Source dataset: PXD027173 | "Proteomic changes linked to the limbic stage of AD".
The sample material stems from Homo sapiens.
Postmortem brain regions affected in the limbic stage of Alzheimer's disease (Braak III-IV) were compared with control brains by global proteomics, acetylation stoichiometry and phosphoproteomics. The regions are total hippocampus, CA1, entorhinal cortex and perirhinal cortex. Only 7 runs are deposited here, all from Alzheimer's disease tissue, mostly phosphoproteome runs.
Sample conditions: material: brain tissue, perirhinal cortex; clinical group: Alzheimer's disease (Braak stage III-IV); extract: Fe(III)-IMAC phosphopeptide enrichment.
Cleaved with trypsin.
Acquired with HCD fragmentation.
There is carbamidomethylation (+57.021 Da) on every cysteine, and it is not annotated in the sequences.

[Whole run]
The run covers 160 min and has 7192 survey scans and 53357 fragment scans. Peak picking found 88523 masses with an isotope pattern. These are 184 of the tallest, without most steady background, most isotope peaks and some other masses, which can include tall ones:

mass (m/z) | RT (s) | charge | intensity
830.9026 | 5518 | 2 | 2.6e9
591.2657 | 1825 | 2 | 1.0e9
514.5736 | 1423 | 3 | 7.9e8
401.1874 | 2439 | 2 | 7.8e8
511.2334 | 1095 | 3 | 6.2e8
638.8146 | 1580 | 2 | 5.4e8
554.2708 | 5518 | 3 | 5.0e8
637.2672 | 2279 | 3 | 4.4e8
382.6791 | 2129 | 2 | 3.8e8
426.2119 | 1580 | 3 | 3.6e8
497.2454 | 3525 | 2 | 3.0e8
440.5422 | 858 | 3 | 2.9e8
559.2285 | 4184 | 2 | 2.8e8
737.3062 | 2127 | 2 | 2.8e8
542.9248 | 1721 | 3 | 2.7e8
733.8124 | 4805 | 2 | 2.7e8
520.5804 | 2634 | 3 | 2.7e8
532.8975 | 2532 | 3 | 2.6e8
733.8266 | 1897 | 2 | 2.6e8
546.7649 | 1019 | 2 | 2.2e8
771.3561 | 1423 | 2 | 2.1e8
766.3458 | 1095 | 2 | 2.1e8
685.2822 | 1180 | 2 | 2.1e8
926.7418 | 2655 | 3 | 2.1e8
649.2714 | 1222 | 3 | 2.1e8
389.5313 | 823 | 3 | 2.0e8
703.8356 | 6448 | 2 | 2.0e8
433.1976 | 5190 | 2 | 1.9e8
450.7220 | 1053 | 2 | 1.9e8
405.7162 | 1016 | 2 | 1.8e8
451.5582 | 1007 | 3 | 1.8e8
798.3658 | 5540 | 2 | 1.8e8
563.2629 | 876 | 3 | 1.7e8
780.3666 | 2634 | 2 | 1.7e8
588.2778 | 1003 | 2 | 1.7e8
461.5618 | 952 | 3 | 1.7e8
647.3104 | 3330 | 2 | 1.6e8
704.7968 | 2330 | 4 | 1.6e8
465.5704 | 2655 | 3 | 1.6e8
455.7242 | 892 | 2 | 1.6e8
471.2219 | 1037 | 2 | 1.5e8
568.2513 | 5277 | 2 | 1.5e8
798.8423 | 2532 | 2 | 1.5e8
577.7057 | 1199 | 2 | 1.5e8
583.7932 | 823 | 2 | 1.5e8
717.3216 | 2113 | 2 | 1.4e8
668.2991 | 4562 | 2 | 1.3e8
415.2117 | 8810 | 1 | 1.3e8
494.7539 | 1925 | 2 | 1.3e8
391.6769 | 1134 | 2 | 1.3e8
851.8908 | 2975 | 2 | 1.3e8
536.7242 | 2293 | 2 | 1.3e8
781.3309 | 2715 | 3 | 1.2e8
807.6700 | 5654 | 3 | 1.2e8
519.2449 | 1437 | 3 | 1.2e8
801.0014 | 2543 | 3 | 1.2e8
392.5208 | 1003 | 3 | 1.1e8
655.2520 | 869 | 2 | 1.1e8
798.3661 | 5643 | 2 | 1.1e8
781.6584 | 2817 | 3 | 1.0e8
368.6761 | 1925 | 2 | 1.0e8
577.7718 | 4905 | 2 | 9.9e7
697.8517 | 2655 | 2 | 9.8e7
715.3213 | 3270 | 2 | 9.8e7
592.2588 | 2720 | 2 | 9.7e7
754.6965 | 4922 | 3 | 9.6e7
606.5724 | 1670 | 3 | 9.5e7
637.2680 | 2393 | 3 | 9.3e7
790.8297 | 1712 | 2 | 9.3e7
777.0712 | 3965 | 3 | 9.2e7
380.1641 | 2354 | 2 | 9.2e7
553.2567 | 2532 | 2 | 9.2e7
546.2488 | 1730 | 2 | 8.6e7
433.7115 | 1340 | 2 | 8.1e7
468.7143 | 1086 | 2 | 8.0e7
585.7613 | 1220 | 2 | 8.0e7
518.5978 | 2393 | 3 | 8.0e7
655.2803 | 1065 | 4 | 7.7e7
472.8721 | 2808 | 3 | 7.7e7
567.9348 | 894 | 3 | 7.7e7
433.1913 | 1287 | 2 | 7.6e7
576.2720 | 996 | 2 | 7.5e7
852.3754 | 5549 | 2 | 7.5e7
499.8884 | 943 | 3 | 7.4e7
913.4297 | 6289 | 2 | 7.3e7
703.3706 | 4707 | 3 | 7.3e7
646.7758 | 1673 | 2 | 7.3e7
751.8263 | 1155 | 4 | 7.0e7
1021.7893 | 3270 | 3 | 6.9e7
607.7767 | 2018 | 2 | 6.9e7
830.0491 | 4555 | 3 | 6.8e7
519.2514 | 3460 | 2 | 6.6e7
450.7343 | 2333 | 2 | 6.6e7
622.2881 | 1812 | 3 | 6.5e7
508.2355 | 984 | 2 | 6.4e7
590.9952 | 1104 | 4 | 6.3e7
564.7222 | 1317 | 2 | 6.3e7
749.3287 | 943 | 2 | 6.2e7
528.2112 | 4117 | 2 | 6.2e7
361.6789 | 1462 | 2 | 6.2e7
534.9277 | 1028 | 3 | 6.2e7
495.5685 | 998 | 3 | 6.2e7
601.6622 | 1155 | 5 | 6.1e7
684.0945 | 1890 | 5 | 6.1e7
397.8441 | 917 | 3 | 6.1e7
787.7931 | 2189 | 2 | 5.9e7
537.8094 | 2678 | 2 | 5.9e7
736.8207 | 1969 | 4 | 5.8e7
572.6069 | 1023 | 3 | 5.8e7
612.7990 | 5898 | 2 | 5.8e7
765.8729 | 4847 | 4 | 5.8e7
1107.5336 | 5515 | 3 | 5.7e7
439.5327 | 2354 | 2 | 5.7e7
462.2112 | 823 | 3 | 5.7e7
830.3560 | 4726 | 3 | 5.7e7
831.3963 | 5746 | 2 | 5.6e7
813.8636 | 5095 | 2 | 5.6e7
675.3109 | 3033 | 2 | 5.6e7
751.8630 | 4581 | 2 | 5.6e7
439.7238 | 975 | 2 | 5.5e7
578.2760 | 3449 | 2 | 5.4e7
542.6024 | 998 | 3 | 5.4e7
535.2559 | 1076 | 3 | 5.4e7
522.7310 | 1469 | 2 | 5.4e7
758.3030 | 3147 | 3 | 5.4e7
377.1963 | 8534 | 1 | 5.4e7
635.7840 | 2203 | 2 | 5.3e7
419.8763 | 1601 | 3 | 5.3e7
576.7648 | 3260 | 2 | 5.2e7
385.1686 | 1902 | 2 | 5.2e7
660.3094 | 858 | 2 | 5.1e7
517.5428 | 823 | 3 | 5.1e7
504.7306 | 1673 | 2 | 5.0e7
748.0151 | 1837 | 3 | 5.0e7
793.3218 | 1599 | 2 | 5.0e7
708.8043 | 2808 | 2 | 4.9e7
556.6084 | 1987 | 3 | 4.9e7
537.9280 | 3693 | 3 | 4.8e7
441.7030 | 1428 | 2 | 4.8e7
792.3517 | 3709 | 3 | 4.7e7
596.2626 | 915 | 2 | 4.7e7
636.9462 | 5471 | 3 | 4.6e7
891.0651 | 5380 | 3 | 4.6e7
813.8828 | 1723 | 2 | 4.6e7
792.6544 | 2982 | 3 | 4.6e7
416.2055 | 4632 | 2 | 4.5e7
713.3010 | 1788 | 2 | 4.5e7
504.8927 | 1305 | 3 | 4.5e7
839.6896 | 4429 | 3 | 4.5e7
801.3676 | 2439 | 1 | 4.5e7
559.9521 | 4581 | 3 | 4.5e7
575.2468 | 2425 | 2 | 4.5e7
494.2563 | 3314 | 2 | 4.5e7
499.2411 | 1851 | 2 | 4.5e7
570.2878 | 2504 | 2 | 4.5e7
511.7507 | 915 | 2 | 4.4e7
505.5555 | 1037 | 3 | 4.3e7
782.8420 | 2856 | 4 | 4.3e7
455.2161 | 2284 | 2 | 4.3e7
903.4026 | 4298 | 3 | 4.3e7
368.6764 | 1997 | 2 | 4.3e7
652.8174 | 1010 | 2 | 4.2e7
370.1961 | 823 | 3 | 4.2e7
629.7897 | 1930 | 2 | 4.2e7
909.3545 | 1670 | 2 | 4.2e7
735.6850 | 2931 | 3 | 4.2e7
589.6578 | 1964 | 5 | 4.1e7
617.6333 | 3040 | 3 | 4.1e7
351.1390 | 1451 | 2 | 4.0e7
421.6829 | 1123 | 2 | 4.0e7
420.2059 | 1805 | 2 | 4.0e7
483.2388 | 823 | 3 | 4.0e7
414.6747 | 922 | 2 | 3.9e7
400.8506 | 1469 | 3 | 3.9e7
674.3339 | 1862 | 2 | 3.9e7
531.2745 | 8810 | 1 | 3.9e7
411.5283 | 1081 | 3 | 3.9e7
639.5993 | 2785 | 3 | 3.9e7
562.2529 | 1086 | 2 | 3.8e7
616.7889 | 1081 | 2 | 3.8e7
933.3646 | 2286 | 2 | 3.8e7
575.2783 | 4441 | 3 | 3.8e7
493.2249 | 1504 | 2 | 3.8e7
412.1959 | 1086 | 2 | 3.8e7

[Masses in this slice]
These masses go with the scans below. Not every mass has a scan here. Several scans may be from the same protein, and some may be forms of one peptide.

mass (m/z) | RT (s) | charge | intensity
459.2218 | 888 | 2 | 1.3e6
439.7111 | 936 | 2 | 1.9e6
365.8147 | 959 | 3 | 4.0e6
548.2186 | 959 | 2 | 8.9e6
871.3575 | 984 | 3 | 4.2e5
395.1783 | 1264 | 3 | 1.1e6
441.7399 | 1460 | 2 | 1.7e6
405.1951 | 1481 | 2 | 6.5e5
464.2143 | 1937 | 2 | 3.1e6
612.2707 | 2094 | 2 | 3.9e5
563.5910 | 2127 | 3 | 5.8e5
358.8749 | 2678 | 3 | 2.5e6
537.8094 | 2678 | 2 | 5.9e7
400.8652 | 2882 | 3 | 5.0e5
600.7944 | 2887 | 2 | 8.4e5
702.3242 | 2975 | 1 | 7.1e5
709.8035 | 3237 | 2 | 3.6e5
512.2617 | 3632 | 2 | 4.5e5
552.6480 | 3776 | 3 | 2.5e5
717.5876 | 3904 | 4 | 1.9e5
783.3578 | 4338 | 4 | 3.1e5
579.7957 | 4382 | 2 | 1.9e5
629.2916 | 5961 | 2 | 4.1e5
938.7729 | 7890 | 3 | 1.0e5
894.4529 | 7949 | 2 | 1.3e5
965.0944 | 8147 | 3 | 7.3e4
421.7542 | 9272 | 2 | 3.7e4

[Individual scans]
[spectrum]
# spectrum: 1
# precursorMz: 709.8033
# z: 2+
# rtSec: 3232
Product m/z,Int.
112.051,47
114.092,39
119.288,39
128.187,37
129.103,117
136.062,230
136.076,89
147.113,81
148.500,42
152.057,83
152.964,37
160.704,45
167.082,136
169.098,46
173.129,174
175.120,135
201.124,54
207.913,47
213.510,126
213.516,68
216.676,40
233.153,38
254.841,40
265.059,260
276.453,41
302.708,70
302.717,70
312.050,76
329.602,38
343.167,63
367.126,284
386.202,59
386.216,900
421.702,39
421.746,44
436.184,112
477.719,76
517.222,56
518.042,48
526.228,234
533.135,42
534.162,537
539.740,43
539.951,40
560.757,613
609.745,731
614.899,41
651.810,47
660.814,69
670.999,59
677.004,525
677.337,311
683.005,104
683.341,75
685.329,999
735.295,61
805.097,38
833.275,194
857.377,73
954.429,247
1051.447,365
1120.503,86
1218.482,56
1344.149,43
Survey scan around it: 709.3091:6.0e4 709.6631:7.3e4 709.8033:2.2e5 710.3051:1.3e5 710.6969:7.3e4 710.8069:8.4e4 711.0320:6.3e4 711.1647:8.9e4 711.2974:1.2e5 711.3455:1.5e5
Peak identities:
175.12 y1
386.22 y4
685.33 y7
343.17 y7 2+
857.38 y9
954.43 y10
477.72 y10 2+
1218.48 y12
609.75 y12 2+
201.12 b2
1120.50 y12-H3PO4
560.76 y12-H3PO4 2+
173.13 a2
660.81 p-H3PO4 2+
265.06 internal PS(+79.97)
534.16 internal PS(+79.97)PGD
Ranking:
* SLPS(+79.97)PGDPSDPGGR, probability 90%

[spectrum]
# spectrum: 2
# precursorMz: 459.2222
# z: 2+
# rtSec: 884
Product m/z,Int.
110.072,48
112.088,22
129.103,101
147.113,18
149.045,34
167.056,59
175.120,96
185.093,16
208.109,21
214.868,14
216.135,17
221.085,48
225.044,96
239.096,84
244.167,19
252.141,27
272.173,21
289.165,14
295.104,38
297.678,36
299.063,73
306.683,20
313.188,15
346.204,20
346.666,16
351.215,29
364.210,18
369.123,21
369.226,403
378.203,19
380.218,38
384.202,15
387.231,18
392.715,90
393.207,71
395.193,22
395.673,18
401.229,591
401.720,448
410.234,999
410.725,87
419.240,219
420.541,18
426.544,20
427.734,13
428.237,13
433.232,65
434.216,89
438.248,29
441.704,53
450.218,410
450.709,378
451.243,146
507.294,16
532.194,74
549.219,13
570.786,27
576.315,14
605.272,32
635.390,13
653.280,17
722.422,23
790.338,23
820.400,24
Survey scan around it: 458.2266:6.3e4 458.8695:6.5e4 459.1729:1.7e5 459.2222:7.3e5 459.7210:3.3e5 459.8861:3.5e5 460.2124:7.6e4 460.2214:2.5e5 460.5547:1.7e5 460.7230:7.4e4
Peak identities:
175.12 y1
272.17 y2
369.23 y3
346.67 y5 2+
395.19 y6 2+
549.22 b4
351.22 y3-H2O
438.25 y4-H3PO4
297.68 y5-H3PO4 2+
346.20 y6-H3PO4 2+
208.11 b2-H2O
364.21 b3-H2O
451.24 b4-H3PO4
532.19 b4-NH3
410.23 p-H3PO4 2+
450.22 p-H2O 2+
450.71 p-NH3 2+
112.09 Imm-R-NH3
Ranking:
* QPRS(+79.97)PPR, probability 99%

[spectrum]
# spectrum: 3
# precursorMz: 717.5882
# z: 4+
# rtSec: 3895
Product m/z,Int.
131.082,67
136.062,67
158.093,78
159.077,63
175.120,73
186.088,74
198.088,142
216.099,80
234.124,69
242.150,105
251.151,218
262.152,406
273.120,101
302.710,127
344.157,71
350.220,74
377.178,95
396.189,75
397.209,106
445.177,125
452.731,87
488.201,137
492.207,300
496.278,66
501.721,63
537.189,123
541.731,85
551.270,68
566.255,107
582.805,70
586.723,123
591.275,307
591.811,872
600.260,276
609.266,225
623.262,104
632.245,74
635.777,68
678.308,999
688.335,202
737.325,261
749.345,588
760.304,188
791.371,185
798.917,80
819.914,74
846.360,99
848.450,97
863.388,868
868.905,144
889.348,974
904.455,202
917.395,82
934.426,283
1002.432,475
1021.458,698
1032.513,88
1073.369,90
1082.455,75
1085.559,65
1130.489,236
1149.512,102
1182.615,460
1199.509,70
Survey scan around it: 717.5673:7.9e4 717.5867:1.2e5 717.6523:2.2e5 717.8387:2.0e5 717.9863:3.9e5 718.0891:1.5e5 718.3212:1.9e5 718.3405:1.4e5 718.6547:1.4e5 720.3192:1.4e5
Peak identities:
131.08 y2 2+
1085.56 y10
1182.62 y11
591.81 y11 2+
798.92 y15 2+
848.45 y16 2+
198.09 b4 2+
1073.37 b10
537.19 b10 2+
586.72 b11 2+
582.81 y11-H2O 2+
488.20 b10-H3PO4 2+
397.21 internal PPTT
600.26 internal PTTDGQ
Ranking:
* AAHDES(+79.97)PGNNVVDISVPPTTDGQKPNK, probability 90%

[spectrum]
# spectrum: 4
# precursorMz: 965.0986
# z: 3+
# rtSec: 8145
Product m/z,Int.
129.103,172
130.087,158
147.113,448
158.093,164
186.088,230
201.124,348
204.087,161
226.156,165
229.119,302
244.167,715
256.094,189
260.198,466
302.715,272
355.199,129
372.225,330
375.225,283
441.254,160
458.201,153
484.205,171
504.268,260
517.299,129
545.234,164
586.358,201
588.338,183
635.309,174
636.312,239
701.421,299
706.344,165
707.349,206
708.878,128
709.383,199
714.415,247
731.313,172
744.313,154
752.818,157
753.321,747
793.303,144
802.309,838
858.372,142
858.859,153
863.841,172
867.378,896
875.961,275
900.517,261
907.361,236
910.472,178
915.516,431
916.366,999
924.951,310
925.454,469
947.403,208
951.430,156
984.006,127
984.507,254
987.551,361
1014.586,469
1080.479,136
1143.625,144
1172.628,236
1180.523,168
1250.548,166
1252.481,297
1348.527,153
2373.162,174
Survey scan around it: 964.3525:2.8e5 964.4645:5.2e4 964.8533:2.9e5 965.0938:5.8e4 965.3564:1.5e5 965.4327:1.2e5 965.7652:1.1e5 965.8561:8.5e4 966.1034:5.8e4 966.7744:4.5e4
Peak identities:
147.11 y1
244.17 y2
372.23 y3
586.36 y5
714.42 y6
900.52 y8
987.55 y9
1172.63 y11
708.88 y13 2+
924.95 y17 2+
186.09 b2
458.20 b5
545.23 b6
731.31 b7
129.10 y1-H2O
130.09 y1-NH3
226.16 y2-H2O
355.20 y3-NH3
875.96 y17-H3PO4 2+
256.09 b3-NH3
947.40 b9-H3PO4
158.09 a2
709.38 y13 2+ iso1
925.45 y17 2+ iso1
Ranking:
* NASGQSWFS(+79.97)PPAS(+79.97)PFGQSSVQTIQPK, probability 99%

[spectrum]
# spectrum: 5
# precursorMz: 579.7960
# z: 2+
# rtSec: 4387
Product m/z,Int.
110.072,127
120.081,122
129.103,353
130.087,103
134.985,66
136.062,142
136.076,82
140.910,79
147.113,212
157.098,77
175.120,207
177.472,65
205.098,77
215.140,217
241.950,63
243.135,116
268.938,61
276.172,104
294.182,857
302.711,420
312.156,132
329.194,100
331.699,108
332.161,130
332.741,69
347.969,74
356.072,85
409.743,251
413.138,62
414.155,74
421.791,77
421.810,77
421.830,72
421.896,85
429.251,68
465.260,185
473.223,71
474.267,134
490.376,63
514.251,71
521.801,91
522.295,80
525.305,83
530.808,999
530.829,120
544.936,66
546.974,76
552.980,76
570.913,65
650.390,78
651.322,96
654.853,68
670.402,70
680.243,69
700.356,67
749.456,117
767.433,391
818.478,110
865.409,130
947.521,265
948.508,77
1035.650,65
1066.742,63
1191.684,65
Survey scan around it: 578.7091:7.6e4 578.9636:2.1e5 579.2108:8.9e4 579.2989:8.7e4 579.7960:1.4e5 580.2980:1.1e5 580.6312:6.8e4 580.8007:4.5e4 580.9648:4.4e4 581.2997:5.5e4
Peak identities:
147.11 y1
294.18 y2
522.30 y4
650.39 y5
749.46 y6
243.14 b2
865.41 b7
129.10 y1-H2O
130.09 y1-NH3
276.17 y2-H2O
818.48 y7-H3PO4
409.74 y7-H3PO4 2+
947.52 y8-H3PO4
474.27 y8-H3PO4 2+
514.25 y8-H2O 2+
312.16 b3-H3PO4
767.43 b7-H3PO4
215.14 a2
530.81 p-H3PO4 2+
120.08 Imm-F
Ranking:
* IES(+79.97)VKLDFK, probability 99%

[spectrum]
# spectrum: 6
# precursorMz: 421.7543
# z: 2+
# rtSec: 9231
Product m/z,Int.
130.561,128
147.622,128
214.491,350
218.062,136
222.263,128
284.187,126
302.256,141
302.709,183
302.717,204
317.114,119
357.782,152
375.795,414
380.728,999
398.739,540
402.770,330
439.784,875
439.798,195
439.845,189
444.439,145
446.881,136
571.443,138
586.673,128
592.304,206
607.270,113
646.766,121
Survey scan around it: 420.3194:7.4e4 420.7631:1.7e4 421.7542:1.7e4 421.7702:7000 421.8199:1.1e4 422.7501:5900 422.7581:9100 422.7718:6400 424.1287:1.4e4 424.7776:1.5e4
Peak identities: none
Ranking: no peptide assigned

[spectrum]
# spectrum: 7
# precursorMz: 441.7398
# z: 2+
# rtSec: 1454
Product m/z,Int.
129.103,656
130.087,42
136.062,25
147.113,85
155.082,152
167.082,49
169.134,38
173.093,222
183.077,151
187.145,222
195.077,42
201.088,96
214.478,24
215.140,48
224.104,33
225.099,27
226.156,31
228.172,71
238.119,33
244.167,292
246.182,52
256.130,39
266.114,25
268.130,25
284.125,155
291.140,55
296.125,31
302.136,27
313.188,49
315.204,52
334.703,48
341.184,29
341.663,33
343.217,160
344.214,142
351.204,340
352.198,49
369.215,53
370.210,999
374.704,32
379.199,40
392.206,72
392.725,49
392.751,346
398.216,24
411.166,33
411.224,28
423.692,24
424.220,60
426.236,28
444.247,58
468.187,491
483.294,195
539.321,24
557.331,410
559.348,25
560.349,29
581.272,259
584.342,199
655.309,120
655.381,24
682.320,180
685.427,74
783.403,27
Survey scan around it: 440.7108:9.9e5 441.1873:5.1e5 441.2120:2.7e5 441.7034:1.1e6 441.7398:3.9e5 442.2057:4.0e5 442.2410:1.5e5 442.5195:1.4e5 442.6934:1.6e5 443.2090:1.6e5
Peak identities:
147.11 y1
246.18 y2
655.31 y5
783.40 y6
392.21 y6 2+
228.17 b2
129.10 y1-H2O
130.09 y1-NH3
315.20 y3-H3PO4
444.25 y4-H3PO4
557.33 y5-H3PO4
685.43 y6-H3PO4
343.22 y6-H3PO4 2+
539.32 b5-H3PO4
392.75 p-H3PO4 2+
Ranking:
* VKIES(+79.97)VK, probability 99%

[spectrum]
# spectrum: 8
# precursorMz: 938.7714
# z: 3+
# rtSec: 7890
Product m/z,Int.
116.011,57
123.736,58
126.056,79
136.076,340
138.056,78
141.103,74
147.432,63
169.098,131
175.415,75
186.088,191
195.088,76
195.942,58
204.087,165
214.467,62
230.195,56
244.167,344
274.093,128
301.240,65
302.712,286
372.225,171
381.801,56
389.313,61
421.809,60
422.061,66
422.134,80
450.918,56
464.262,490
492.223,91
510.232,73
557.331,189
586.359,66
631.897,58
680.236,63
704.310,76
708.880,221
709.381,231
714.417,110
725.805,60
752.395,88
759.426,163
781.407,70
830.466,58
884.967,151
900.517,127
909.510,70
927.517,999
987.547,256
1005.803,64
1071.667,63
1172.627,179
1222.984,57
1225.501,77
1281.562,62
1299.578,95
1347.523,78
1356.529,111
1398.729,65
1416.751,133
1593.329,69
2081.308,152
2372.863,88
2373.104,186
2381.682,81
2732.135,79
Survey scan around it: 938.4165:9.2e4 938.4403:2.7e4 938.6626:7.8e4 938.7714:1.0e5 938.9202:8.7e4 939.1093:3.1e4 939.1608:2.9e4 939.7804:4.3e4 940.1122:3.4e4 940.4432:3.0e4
Peak identities:
244.17 y2
372.23 y3
586.36 y5
714.42 y6
900.52 y8
987.55 y9
1172.63 y11
1416.75 y13
708.88 y13 2+
752.40 y14 2+
884.97 y17 2+
186.09 b2
1398.73 y13-H2O
1299.58 b13-H3PO4
709.38 y13 2+ iso1
Ranking:
* NASGQSWFS(+79.97)PPASPFGQSSVQTIQPK picked at isotope +1, probability 40%
* NASGQS(+79.97)WFSPPASPFGQSSVQTIQPK picked at isotope +1, probability 25%
* NAS(+79.97)GQSWFSPPASPFGQSSVQTIQPK picked at isotope +1, probability 25%
Localization is not certain.

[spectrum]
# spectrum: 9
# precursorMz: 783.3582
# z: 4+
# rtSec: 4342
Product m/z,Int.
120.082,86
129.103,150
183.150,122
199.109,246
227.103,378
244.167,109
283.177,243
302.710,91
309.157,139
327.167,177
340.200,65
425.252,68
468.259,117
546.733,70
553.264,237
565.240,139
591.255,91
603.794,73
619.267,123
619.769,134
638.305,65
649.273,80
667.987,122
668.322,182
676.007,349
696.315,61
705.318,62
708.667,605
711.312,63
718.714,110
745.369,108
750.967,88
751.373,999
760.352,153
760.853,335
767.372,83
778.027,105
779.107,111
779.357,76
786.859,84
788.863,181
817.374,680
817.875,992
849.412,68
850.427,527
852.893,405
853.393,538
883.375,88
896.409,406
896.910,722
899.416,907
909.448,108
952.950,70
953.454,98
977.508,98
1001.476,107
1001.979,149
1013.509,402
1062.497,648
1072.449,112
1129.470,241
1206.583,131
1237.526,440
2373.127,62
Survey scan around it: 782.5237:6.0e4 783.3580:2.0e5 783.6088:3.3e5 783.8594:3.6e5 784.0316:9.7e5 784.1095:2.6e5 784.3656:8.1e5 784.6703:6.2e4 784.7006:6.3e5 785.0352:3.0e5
Peak identities:
711.31 y7
1237.53 y15
619.27 y15 2+
760.35 y18 2+
788.86 y19 2+
817.37 y20 2+
852.89 y21 2+
896.41 y22 2+
952.95 y23 2+
1001.48 y24 2+
667.99 y24 3+
1072.45 b9
1129.47 b10
565.24 b10 2+
468.26 b4-H3PO4
649.27 b5-H2O
883.38 b7-H2O
705.32 b13-NH3 2+
779.11 p-NH3 4+
283.18 internal PGK
340.20 internal GPGK
120.08 Imm-F
619.77 y15 2+ iso1
668.32 y24 3+ iso1
779.36 p-NH3 4+ iso1
817.88 y20 2+ iso1
853.39 y21 2+ iso1
896.91 y22 2+ iso1
953.45 y23 2+ iso1
1001.98 y24 2+ iso1
Ranking:
* RES(+79.97)LTSFGNGPLSAGGPGKPGGGGGGSGSSSMSR, probability 85%

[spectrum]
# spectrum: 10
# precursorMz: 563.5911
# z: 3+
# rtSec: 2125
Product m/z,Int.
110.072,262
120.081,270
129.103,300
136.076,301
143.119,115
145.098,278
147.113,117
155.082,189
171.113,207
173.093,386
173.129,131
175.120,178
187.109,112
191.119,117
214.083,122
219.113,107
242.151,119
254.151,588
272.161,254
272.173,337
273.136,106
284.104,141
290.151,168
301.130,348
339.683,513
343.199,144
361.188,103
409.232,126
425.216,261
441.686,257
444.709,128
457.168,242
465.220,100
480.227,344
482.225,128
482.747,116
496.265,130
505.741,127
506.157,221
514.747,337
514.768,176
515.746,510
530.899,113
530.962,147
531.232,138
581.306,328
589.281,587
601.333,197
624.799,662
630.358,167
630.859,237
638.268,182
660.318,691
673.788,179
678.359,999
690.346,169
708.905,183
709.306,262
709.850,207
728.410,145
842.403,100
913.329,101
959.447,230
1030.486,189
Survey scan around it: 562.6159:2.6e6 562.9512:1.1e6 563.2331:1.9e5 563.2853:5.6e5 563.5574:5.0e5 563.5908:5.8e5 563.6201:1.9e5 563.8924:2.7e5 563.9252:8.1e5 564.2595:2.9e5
Peak identities:
175.12 y1
272.17 y2
409.23 y3
496.27 y4
690.35 y6
638.27 y11 2+
673.79 y12 2+
173.09 b2
272.16 b3
343.20 b4
709.31 b14 2+
444.71 y8-H3PO4 2+
959.45 y9-H3PO4
480.23 y9-H3PO4 2+
1030.49 y10-H3PO4
515.75 y10-H3PO4 2+
589.28 y11-H3PO4 2+
624.80 y12-H3PO4 2+
709.85 y14-H3PO4 2+
155.08 b2-H2O
254.15 b3-H2O
660.32 b14-H3PO4 2+
145.10 a2
143.12 internal VA-CO
171.11 internal VA
191.12 internal AF-CO
219.11 internal AF
242.15 internal VAA
290.15 internal AAF
361.19 internal AAFA
110.07 Imm-H
120.08 Imm-F
Ranking:
* ATVAAFAAS(+79.97)EGHSHPR, probability 99%

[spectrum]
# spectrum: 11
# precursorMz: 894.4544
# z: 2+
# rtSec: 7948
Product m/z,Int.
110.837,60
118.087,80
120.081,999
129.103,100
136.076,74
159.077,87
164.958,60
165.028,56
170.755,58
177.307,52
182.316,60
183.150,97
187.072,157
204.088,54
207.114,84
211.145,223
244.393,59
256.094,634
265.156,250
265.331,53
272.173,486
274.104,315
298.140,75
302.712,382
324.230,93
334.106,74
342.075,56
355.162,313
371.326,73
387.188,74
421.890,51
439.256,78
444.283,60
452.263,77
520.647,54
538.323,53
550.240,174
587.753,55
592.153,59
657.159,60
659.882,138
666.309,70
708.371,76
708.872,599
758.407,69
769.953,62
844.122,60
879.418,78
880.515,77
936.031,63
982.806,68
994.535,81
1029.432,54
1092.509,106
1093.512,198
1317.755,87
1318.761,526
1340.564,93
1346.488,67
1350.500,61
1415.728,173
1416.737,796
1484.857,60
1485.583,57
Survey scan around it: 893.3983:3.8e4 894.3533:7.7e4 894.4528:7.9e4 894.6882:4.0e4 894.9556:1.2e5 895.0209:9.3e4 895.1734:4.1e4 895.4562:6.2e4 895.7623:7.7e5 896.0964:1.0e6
Peak identities:
272.17 y2
550.24 y4
1092.51 y9
1415.73 y12
708.37 y12 2+
187.07 b2
274.10 b3
452.26 y4-H3PO4
994.54 y9-H3PO4
1317.76 y12-H3PO4
256.09 b3-H2O
355.16 b4-H2O
159.08 a2
324.23 internal PLI
439.26 internal PLID
538.32 internal PLIDV
Ranking:
* DASVPLIDVTNLPT(+79.97)PR, probability 90%

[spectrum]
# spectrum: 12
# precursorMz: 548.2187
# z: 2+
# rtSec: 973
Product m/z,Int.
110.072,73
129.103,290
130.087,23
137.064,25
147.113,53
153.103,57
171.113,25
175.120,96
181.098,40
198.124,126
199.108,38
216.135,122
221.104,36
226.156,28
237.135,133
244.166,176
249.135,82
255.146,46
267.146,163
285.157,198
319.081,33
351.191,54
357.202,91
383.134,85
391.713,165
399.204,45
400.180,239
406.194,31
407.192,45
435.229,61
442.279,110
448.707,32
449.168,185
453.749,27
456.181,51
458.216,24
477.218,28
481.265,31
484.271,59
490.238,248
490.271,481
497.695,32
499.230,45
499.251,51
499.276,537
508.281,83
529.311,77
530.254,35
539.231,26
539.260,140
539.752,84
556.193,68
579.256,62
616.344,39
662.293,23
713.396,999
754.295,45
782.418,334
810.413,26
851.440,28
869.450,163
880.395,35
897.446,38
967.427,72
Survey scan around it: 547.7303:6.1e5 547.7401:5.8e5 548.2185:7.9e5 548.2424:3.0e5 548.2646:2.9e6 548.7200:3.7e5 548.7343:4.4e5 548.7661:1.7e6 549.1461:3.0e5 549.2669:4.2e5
Peak identities:
147.11 y1
244.17 y2
579.26 y5
449.17 y7 2+
497.70 y8 2+
199.11 b2
129.10 y1-H2O
130.09 y1-NH3
226.16 y2-H2O
662.29 y6-H3PO4
400.18 y7-H3PO4 2+
448.71 y8-H3PO4 2+
181.10 b2-H2O
754.30 b7-H3PO4
171.11 a2
499.23 p-H3PO4 2+
110.07 Imm-H
Ranking:
* TPHT(+79.97)PGT(+79.97)PK, probability 99%

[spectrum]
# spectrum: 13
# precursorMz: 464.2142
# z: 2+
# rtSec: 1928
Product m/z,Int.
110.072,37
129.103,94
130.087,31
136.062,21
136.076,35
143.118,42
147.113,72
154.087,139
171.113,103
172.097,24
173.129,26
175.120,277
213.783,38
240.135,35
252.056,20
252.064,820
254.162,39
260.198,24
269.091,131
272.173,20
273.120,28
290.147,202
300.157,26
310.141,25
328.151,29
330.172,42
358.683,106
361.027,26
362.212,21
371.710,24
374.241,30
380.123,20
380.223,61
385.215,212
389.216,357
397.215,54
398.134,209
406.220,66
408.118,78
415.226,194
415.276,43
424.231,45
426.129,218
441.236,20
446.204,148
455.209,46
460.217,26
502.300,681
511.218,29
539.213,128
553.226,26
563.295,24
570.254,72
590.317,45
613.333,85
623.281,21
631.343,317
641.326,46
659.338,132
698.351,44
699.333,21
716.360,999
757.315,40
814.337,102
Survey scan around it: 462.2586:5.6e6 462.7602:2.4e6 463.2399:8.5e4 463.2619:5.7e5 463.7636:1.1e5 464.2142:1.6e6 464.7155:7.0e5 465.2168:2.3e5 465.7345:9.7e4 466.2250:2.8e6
Peak identities:
147.11 y1
260.20 y2
374.24 y3
590.32 y5
757.32 y6
814.34 y7
171.11 b2
129.10 y1-H2O
130.09 y1-NH3
659.34 y6-H3PO4
330.17 y6-H3PO4 2+
716.36 y7-H3PO4
358.68 y7-H3PO4 2+
240.14 b3-H3PO4
570.25 b6-H3PO4
143.12 a2
415.23 p-H3PO4 2+
455.21 p-H2O 2+
Ranking:
* IGS(+79.97)TDNIK, probability 98%

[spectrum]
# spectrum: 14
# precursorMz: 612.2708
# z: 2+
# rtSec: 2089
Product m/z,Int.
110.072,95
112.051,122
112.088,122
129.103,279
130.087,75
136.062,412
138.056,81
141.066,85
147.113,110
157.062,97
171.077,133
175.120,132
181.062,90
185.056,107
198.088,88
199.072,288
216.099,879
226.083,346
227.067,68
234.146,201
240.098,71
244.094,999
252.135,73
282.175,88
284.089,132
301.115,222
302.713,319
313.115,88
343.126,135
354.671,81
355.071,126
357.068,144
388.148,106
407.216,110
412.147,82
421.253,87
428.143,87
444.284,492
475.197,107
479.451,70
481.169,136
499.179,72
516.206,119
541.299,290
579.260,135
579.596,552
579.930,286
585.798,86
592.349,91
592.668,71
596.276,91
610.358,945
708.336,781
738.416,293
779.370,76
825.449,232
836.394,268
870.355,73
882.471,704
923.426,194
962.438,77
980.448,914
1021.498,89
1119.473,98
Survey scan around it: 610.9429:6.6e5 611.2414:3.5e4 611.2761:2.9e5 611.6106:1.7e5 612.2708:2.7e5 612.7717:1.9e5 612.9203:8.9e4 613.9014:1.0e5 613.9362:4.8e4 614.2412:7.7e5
Peak identities:
147.11 y1
234.15 y2
444.28 y4
708.34 y6
354.67 y6 2+
779.37 y7
836.39 y8
923.43 y9
980.45 y10
244.09 b2
301.12 b3
388.15 b4
516.21 b6
129.10 y1-H2O
130.09 y1-NH3
610.36 y6-H3PO4
738.42 y8-H3PO4
825.45 y9-H3PO4
882.47 y10-H3PO4
962.44 y10-H2O
226.08 b2-H2O
227.07 b2-NH3
284.09 b3-NH3
428.14 b5-NH3
499.18 b6-NH3
216.10 a2
475.20 internal PS(+79.97)PL
Ranking:
* NEGSGAPS(+79.97)PLSK, probability 99%

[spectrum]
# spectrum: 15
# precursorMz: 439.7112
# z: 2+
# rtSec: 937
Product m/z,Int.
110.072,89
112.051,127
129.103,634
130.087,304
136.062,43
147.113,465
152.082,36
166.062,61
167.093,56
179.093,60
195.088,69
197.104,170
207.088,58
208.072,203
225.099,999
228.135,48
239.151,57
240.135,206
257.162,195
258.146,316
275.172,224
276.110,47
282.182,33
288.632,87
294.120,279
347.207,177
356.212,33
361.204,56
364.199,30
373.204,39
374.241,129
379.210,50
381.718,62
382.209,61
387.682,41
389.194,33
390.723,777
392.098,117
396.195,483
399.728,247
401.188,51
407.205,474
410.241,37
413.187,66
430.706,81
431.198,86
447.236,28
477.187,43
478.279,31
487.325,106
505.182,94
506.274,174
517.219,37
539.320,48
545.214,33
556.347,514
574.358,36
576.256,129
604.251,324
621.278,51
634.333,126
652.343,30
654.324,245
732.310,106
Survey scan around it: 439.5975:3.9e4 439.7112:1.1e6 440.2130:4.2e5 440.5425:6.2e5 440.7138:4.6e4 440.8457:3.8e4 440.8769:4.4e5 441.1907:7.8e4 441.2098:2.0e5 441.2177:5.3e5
Peak identities:
147.11 y1
275.17 y2
374.24 y3
487.33 y4
654.32 y5
396.20 y6 2+
225.10 b2
392.10 b3
505.18 b4
604.25 b5
732.31 b6
129.10 y1-H2O
130.09 y1-NH3
257.16 y2-H2O
258.15 y2-NH3
556.35 y5-H3PO4
347.21 y6-H3PO4 2+
387.68 y6-NH3 2+
207.09 b2-H2O
294.12 b3-H3PO4
407.21 b4-H3PO4
506.27 b5-H3PO4
634.33 b6-H3PO4
197.10 a2
477.19 a4
576.26 a5
390.72 p-H3PO4 2+
430.71 p-H2O 2+
431.20 p-NH3 2+
228.14 internal VQ
517.22 internal HS(+79.97)IV
110.07 Imm-H
Ranking:
* SHS(+79.97)IVQK, probability 99%

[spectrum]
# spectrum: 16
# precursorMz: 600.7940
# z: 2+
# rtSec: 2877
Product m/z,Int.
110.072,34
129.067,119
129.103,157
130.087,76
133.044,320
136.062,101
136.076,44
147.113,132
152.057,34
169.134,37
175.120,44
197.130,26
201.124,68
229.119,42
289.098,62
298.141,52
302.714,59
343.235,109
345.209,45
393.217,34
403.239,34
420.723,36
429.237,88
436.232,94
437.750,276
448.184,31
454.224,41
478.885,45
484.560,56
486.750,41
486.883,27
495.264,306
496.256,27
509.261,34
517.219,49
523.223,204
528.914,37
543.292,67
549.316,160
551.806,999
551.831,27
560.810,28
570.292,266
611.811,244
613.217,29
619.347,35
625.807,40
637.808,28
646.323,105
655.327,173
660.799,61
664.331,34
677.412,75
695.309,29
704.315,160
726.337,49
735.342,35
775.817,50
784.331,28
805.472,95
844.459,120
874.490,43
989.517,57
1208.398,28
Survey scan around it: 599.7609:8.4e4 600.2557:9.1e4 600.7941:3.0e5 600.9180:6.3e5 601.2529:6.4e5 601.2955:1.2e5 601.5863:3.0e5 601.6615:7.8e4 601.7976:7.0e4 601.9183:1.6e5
Peak identities:
175.12 y1
436.23 y3
549.32 y4
677.41 y5
805.47 y6
403.24 y6 2+
229.12 b2
874.49 y7-H3PO4
437.75 y7-H3PO4 2+
989.52 y8-H3PO4
495.26 y8-H3PO4 2+
298.14 b3-H3PO4
201.12 a2
551.81 p-H3PO4 2+
Ranking:
* IDS(+79.97)QKLNFR, probability 99%

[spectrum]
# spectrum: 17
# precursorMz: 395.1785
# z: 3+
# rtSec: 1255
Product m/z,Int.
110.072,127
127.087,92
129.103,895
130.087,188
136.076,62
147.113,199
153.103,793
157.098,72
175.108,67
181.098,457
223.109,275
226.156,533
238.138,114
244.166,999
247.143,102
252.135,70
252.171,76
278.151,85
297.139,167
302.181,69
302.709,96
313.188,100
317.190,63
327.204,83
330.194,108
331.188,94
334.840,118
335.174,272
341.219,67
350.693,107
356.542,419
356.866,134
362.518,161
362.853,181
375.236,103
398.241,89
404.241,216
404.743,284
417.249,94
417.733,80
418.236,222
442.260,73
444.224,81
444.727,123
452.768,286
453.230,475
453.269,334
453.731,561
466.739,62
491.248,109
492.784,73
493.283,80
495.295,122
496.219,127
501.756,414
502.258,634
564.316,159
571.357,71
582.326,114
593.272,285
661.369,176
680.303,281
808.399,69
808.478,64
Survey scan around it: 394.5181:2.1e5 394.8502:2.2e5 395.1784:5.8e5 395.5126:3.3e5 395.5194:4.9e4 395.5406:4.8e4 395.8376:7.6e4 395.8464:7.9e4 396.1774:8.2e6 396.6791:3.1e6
Peak identities:
147.11 y1
244.17 y2
496.22 y4
593.27 y5
297.14 y5 2+
680.30 y6
808.40 y7
453.23 y8 2+
501.76 y9 2+
334.84 y9 3+
129.10 y1-H2O
130.09 y1-NH3
226.16 y2-H2O
327.20 y3-H3PO4
398.24 y4-H3PO4
495.30 y5-H3PO4
582.33 y6-H3PO4
404.24 y8-H3PO4 2+
444.22 y8-H2O 2+
452.77 y9-H3PO4 2+
181.10 b2-H3PO4
278.15 b3-H3PO4
493.28 b5-H3PO4
247.14 b5-H3PO4 2+
661.37 b7-H3PO4
331.19 b7-H3PO4 2+
362.52 p-H3PO4 3+
313.19 internal PKS
362.85 p-H3PO4 3+ iso1
Ranking:
* T(+79.97)PPKSPAT(+79.97)PK, probability 99%

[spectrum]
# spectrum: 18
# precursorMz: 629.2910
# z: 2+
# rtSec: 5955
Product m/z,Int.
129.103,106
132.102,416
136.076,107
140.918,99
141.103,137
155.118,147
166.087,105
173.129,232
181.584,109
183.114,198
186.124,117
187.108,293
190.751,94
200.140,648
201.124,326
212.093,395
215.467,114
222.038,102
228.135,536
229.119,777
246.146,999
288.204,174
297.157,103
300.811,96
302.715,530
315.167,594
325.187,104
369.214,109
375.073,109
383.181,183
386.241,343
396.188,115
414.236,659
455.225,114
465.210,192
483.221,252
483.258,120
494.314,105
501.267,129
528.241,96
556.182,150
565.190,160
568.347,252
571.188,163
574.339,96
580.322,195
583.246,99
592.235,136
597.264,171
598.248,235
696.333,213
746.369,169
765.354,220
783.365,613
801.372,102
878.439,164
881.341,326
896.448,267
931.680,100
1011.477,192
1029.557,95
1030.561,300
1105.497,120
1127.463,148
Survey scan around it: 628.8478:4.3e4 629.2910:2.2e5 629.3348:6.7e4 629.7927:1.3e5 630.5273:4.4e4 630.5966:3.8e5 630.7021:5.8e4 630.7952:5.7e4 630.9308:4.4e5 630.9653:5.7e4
Peak identities:
132.10 y1
246.15 y2
201.12 b2
315.17 b3
414.24 b4
501.27 b5
228.14 y2-H2O
229.12 y2-NH3
746.37 y8-H3PO4
1127.46 y11-NH3
183.11 b2-H2O
297.16 b3-H2O
483.26 b5-H2O
801.37 b9-H3PO4
881.34 b9-H2O
173.13 a2
386.24 a4
Ranking:
* LSNVSSS(+79.97)GSINL, probability 35%
* LSNVSSSGS(+79.97)INL, probability 35%
* LSNVSS(+79.97)SGSINL, probability 25%
Localization is not certain.

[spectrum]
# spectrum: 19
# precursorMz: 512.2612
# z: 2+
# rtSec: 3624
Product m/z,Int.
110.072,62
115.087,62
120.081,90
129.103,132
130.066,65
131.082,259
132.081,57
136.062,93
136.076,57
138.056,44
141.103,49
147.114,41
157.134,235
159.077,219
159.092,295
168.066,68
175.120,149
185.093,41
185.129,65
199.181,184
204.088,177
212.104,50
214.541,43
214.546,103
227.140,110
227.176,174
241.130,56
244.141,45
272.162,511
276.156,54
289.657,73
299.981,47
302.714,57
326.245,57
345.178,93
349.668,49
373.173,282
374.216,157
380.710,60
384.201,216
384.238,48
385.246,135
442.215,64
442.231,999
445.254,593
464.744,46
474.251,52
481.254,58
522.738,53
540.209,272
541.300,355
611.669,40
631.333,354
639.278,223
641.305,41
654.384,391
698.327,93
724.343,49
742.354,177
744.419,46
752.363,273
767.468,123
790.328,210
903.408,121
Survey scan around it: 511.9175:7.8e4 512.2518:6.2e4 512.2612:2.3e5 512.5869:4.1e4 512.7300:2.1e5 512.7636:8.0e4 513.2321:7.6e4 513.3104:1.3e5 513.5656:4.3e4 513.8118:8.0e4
Peak identities:
147.11 y1
276.16 y2
540.21 y4
639.28 y5
752.36 y6
159.08 b2
272.16 b3
385.25 b4
129.10 y1-H2O
345.18 y3-H3PO4
442.23 y4-H3PO4
541.30 y5-H3PO4
654.38 y6-H3PO4
767.47 y7-H3PO4
384.24 y7-H3PO4 2+
131.08 a2
157.13 internal AI-CO
185.13 internal AI
199.18 internal IL-CO
227.18 internal IL
326.25 internal ILV
Ranking:
* SAILVPS(+79.97)EK, probability 99%

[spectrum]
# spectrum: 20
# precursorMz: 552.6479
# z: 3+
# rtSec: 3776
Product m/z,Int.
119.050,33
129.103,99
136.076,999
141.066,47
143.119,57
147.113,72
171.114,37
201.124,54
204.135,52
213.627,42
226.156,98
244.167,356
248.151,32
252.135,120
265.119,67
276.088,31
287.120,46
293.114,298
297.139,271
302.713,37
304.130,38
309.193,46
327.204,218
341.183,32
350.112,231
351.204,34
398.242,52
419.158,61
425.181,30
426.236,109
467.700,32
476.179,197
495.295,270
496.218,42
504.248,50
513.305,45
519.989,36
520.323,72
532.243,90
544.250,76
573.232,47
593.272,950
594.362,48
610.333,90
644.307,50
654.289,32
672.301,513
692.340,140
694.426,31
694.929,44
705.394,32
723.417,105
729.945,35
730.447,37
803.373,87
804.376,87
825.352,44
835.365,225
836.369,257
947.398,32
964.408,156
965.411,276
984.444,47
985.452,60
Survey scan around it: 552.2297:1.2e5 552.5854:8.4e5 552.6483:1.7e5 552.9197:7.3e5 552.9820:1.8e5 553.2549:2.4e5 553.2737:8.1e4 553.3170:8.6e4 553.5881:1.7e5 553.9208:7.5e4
Compared with scan 17, the neutral mass is about 472.41 Da heavier. The peaks in common include that scan's y1, y2, y4, y5 and y5 2+.
Peak identities:
147.11 y1
244.17 y2
425.18 y3
496.22 y4
593.27 y5
297.14 y5 2+
171.11 b2
129.10 y1-H2O
226.16 y2-H2O
327.20 y3-H3PO4
398.24 y4-H3PO4
495.30 y5-H3PO4
248.15 y5-H3PO4 2+
694.43 y13-H3PO4 2+
729.95 y14-H3PO4 2+
143.12 a2
519.99 p-H3PO4 3+
350.11 internal PAT(+79.97)
694.93 y13-H3PO4 2+ iso1
730.45 y14-H3PO4 2+ iso1
Ranking:
* VAIIRTPPKSPAT(+79.97)PK, probability 99%

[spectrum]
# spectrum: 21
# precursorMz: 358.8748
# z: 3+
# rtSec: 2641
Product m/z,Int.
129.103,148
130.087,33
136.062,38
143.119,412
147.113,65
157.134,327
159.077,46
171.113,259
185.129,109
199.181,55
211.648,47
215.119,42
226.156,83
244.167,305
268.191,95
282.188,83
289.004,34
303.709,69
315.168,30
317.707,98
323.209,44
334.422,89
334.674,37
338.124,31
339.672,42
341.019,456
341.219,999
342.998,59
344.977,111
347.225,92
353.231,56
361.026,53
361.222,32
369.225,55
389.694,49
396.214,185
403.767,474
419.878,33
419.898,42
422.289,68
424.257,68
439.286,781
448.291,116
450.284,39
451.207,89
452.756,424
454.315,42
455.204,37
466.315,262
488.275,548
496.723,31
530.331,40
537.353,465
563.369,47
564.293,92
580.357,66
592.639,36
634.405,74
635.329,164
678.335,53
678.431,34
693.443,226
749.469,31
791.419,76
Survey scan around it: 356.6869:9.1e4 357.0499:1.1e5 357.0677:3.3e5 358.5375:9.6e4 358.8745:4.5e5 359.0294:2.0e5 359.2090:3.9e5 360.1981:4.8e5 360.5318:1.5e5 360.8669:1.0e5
Relative to scan 20, the neutral mass is about 581.32 Da lighter. Recurring here: scan 20's b2, y1 and y2.
Peak identities:
147.11 y1
244.17 y2
341.22 y3
678.34 y5
339.67 y5 2+
791.42 y6
396.21 y6 2+
452.76 y7 2+
488.28 y8 2+
171.11 b2
129.10 y1-H2O
130.09 y1-NH3
226.16 y2-H2O
323.21 y3-H2O
424.26 y4-H3PO4
580.36 y5-H3PO4
693.44 y6-H3PO4
347.23 y6-H3PO4 2+
403.77 y7-H3PO4 2+
439.29 y8-H3PO4 2+
268.19 b5-H2O 2+
143.12 a2
157.13 internal AI-CO
185.13 internal AI
338.12 internal RT(+79.97)
451.21 internal IRT(+79.97)
454.32 internal AIIR
564.29 internal IIRT(+79.97)
Ranking:
* VAIIRT(+79.97)PPK, probability 99%

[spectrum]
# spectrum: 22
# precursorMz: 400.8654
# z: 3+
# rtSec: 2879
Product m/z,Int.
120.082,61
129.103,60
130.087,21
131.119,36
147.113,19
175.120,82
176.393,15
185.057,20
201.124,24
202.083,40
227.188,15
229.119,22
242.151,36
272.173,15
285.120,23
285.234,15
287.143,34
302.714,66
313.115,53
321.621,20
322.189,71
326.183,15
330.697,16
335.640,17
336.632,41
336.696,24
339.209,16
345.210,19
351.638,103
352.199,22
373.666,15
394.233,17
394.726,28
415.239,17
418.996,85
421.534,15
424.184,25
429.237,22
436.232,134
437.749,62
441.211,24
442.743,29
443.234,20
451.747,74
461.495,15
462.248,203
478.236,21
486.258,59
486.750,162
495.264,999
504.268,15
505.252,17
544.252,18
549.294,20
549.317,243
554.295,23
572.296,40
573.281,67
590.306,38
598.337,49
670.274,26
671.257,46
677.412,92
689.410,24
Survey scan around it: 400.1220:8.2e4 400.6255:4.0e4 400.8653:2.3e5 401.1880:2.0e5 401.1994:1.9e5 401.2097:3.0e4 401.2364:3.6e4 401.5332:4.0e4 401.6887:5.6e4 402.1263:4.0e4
The same neutral mass as scan 16, at another charge and at about the same time. Recurring here: that scan's b2, y1, y3, y4 and y5.
Peak identities:
175.12 y1
322.19 y2
436.23 y3
549.32 y4
677.41 y5
339.21 y5 2+
544.25 y8 2+
229.12 b2
330.70 y5-NH3 2+
394.73 y6-NH3 2+
437.75 y7-H3PO4 2+
495.26 y8-H3PO4 2+
554.30 b5-H3PO4
201.12 a2
120.08 Imm-F
Ranking:
* IDS(+79.97)QKLNFR, probability 99%

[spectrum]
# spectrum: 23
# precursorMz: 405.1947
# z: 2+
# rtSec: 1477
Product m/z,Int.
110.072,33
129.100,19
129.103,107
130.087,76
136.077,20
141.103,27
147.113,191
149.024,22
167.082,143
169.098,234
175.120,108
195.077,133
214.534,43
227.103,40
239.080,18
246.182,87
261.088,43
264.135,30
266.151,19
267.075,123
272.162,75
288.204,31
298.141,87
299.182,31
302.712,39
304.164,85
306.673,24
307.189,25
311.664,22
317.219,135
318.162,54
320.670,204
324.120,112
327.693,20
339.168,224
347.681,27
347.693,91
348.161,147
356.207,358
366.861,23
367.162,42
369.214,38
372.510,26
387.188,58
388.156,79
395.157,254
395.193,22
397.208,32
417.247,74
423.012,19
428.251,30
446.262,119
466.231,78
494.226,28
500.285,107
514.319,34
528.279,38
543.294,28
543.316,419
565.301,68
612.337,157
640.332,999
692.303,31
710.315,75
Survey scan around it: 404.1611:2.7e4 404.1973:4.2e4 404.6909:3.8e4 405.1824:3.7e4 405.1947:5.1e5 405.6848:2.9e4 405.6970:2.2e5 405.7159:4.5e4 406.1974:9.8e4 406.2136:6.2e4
Peak identities:
147.11 y1
246.18 y2
317.22 y3
446.26 y4
543.32 y5
272.16 y5 2+
710.32 y6
267.08 b2
129.10 y1-H2O
130.09 y1-NH3
428.25 y4-H2O
612.34 y6-H3PO4
692.30 y6-H2O
306.67 y6-H3PO4 2+
169.10 b2-H3PO4
266.15 b3-H3PO4
395.19 b4-H3PO4
466.23 b5-H3PO4
565.30 b6-H3PO4
239.08 a2
356.21 p-H3PO4 2+
298.14 internal PEA
397.21 internal PEAV
Ranking:
* VS(+79.97)PEAVK, probability 99%

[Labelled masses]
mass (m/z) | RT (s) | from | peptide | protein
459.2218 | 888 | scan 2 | QPRS(+79.97)PPR | MOBP
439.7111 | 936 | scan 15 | SHS(+79.97)IVQK | ITPR1
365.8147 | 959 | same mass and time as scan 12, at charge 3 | TPHT(+79.97)PGT(+79.97)PK | MAP2
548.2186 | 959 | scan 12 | TPHT(+79.97)PGT(+79.97)PK | MAP2
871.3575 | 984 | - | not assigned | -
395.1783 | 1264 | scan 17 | T(+79.97)PPKSPAT(+79.97)PK | MAP2
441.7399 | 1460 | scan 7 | VKIES(+79.97)VK | MAP2
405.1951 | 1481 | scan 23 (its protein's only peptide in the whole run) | VS(+79.97)PEAVK | PPM1A (rests on one peptide)
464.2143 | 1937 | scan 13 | IGS(+79.97)TDNIK | MAP2
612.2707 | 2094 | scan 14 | NEGSGAPS(+79.97)PLSK | SNAP91
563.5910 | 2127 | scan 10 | ATVAAFAAS(+79.97)EGHSHPR | LIN7C (or a close relative)
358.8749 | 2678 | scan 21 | VAIIRT(+79.97)PPK | MAP2
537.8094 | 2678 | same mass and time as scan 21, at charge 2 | VAIIRT(+79.97)PPK | MAP2
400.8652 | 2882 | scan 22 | IDS(+79.97)QKLNFR | MAP2
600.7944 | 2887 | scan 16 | IDS(+79.97)QKLNFR | MAP2
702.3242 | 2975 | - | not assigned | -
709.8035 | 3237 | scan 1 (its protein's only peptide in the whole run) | SLPS(+79.97)PGDPSDPGGR | AMER3 (rests on one peptide)
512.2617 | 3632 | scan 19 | SAILVPS(+79.97)EK | MAP2
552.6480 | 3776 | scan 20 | VAIIRTPPKSPAT(+79.97)PK | MAP2
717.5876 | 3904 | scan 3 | AAHDES(+79.97)PGNNVVDISVPPTTDGQKPNK | RAB11B
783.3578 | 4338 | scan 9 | RES(+79.97)LTSFGNGPLSAGGPGKPGGGGGGSGSSSMSR | ITPR1
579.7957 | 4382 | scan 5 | IES(+79.97)VKLDFK | MAP2
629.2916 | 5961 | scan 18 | LSNVSSS(+79.97)GSINL (site uncertain) | MAP2
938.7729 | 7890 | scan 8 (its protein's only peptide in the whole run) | NASGQSWFS(+79.97)PPASPFGQSSVQTIQPK picked at isotope +1 (site uncertain) | NRSN2 (rests on one peptide)
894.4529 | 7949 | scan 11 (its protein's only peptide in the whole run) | DASVPLIDVTNLPT(+79.97)PR | EXOC4 (rests on one peptide)
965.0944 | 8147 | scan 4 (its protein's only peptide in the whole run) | NASGQSWFS(+79.97)PPAS(+79.97)PFGQSSVQTIQPK | NRSN2 (rests on one peptide)
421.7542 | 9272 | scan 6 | not assigned | -

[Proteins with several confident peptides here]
- Scans 5, 7, 12, 13, 16, 17, 18, 19, 20, 21 and 22: 10 peptides of Microtubule-associated protein 2 (MAP2, P11137). These scans cover residues 1625-1642, 1644-1658, 1677-1684, 1723-1733, 1757-1765 and 1794-1805 of its 1827 residues.
- Scans 9 and 15: 2 peptides of Inositol 1,4,5-trisphosphate-gated calcium channel ITPR1 (ITPR1, Q14643). These scans cover residues 1575-1581 and 1762-1795 of its 2758 residues.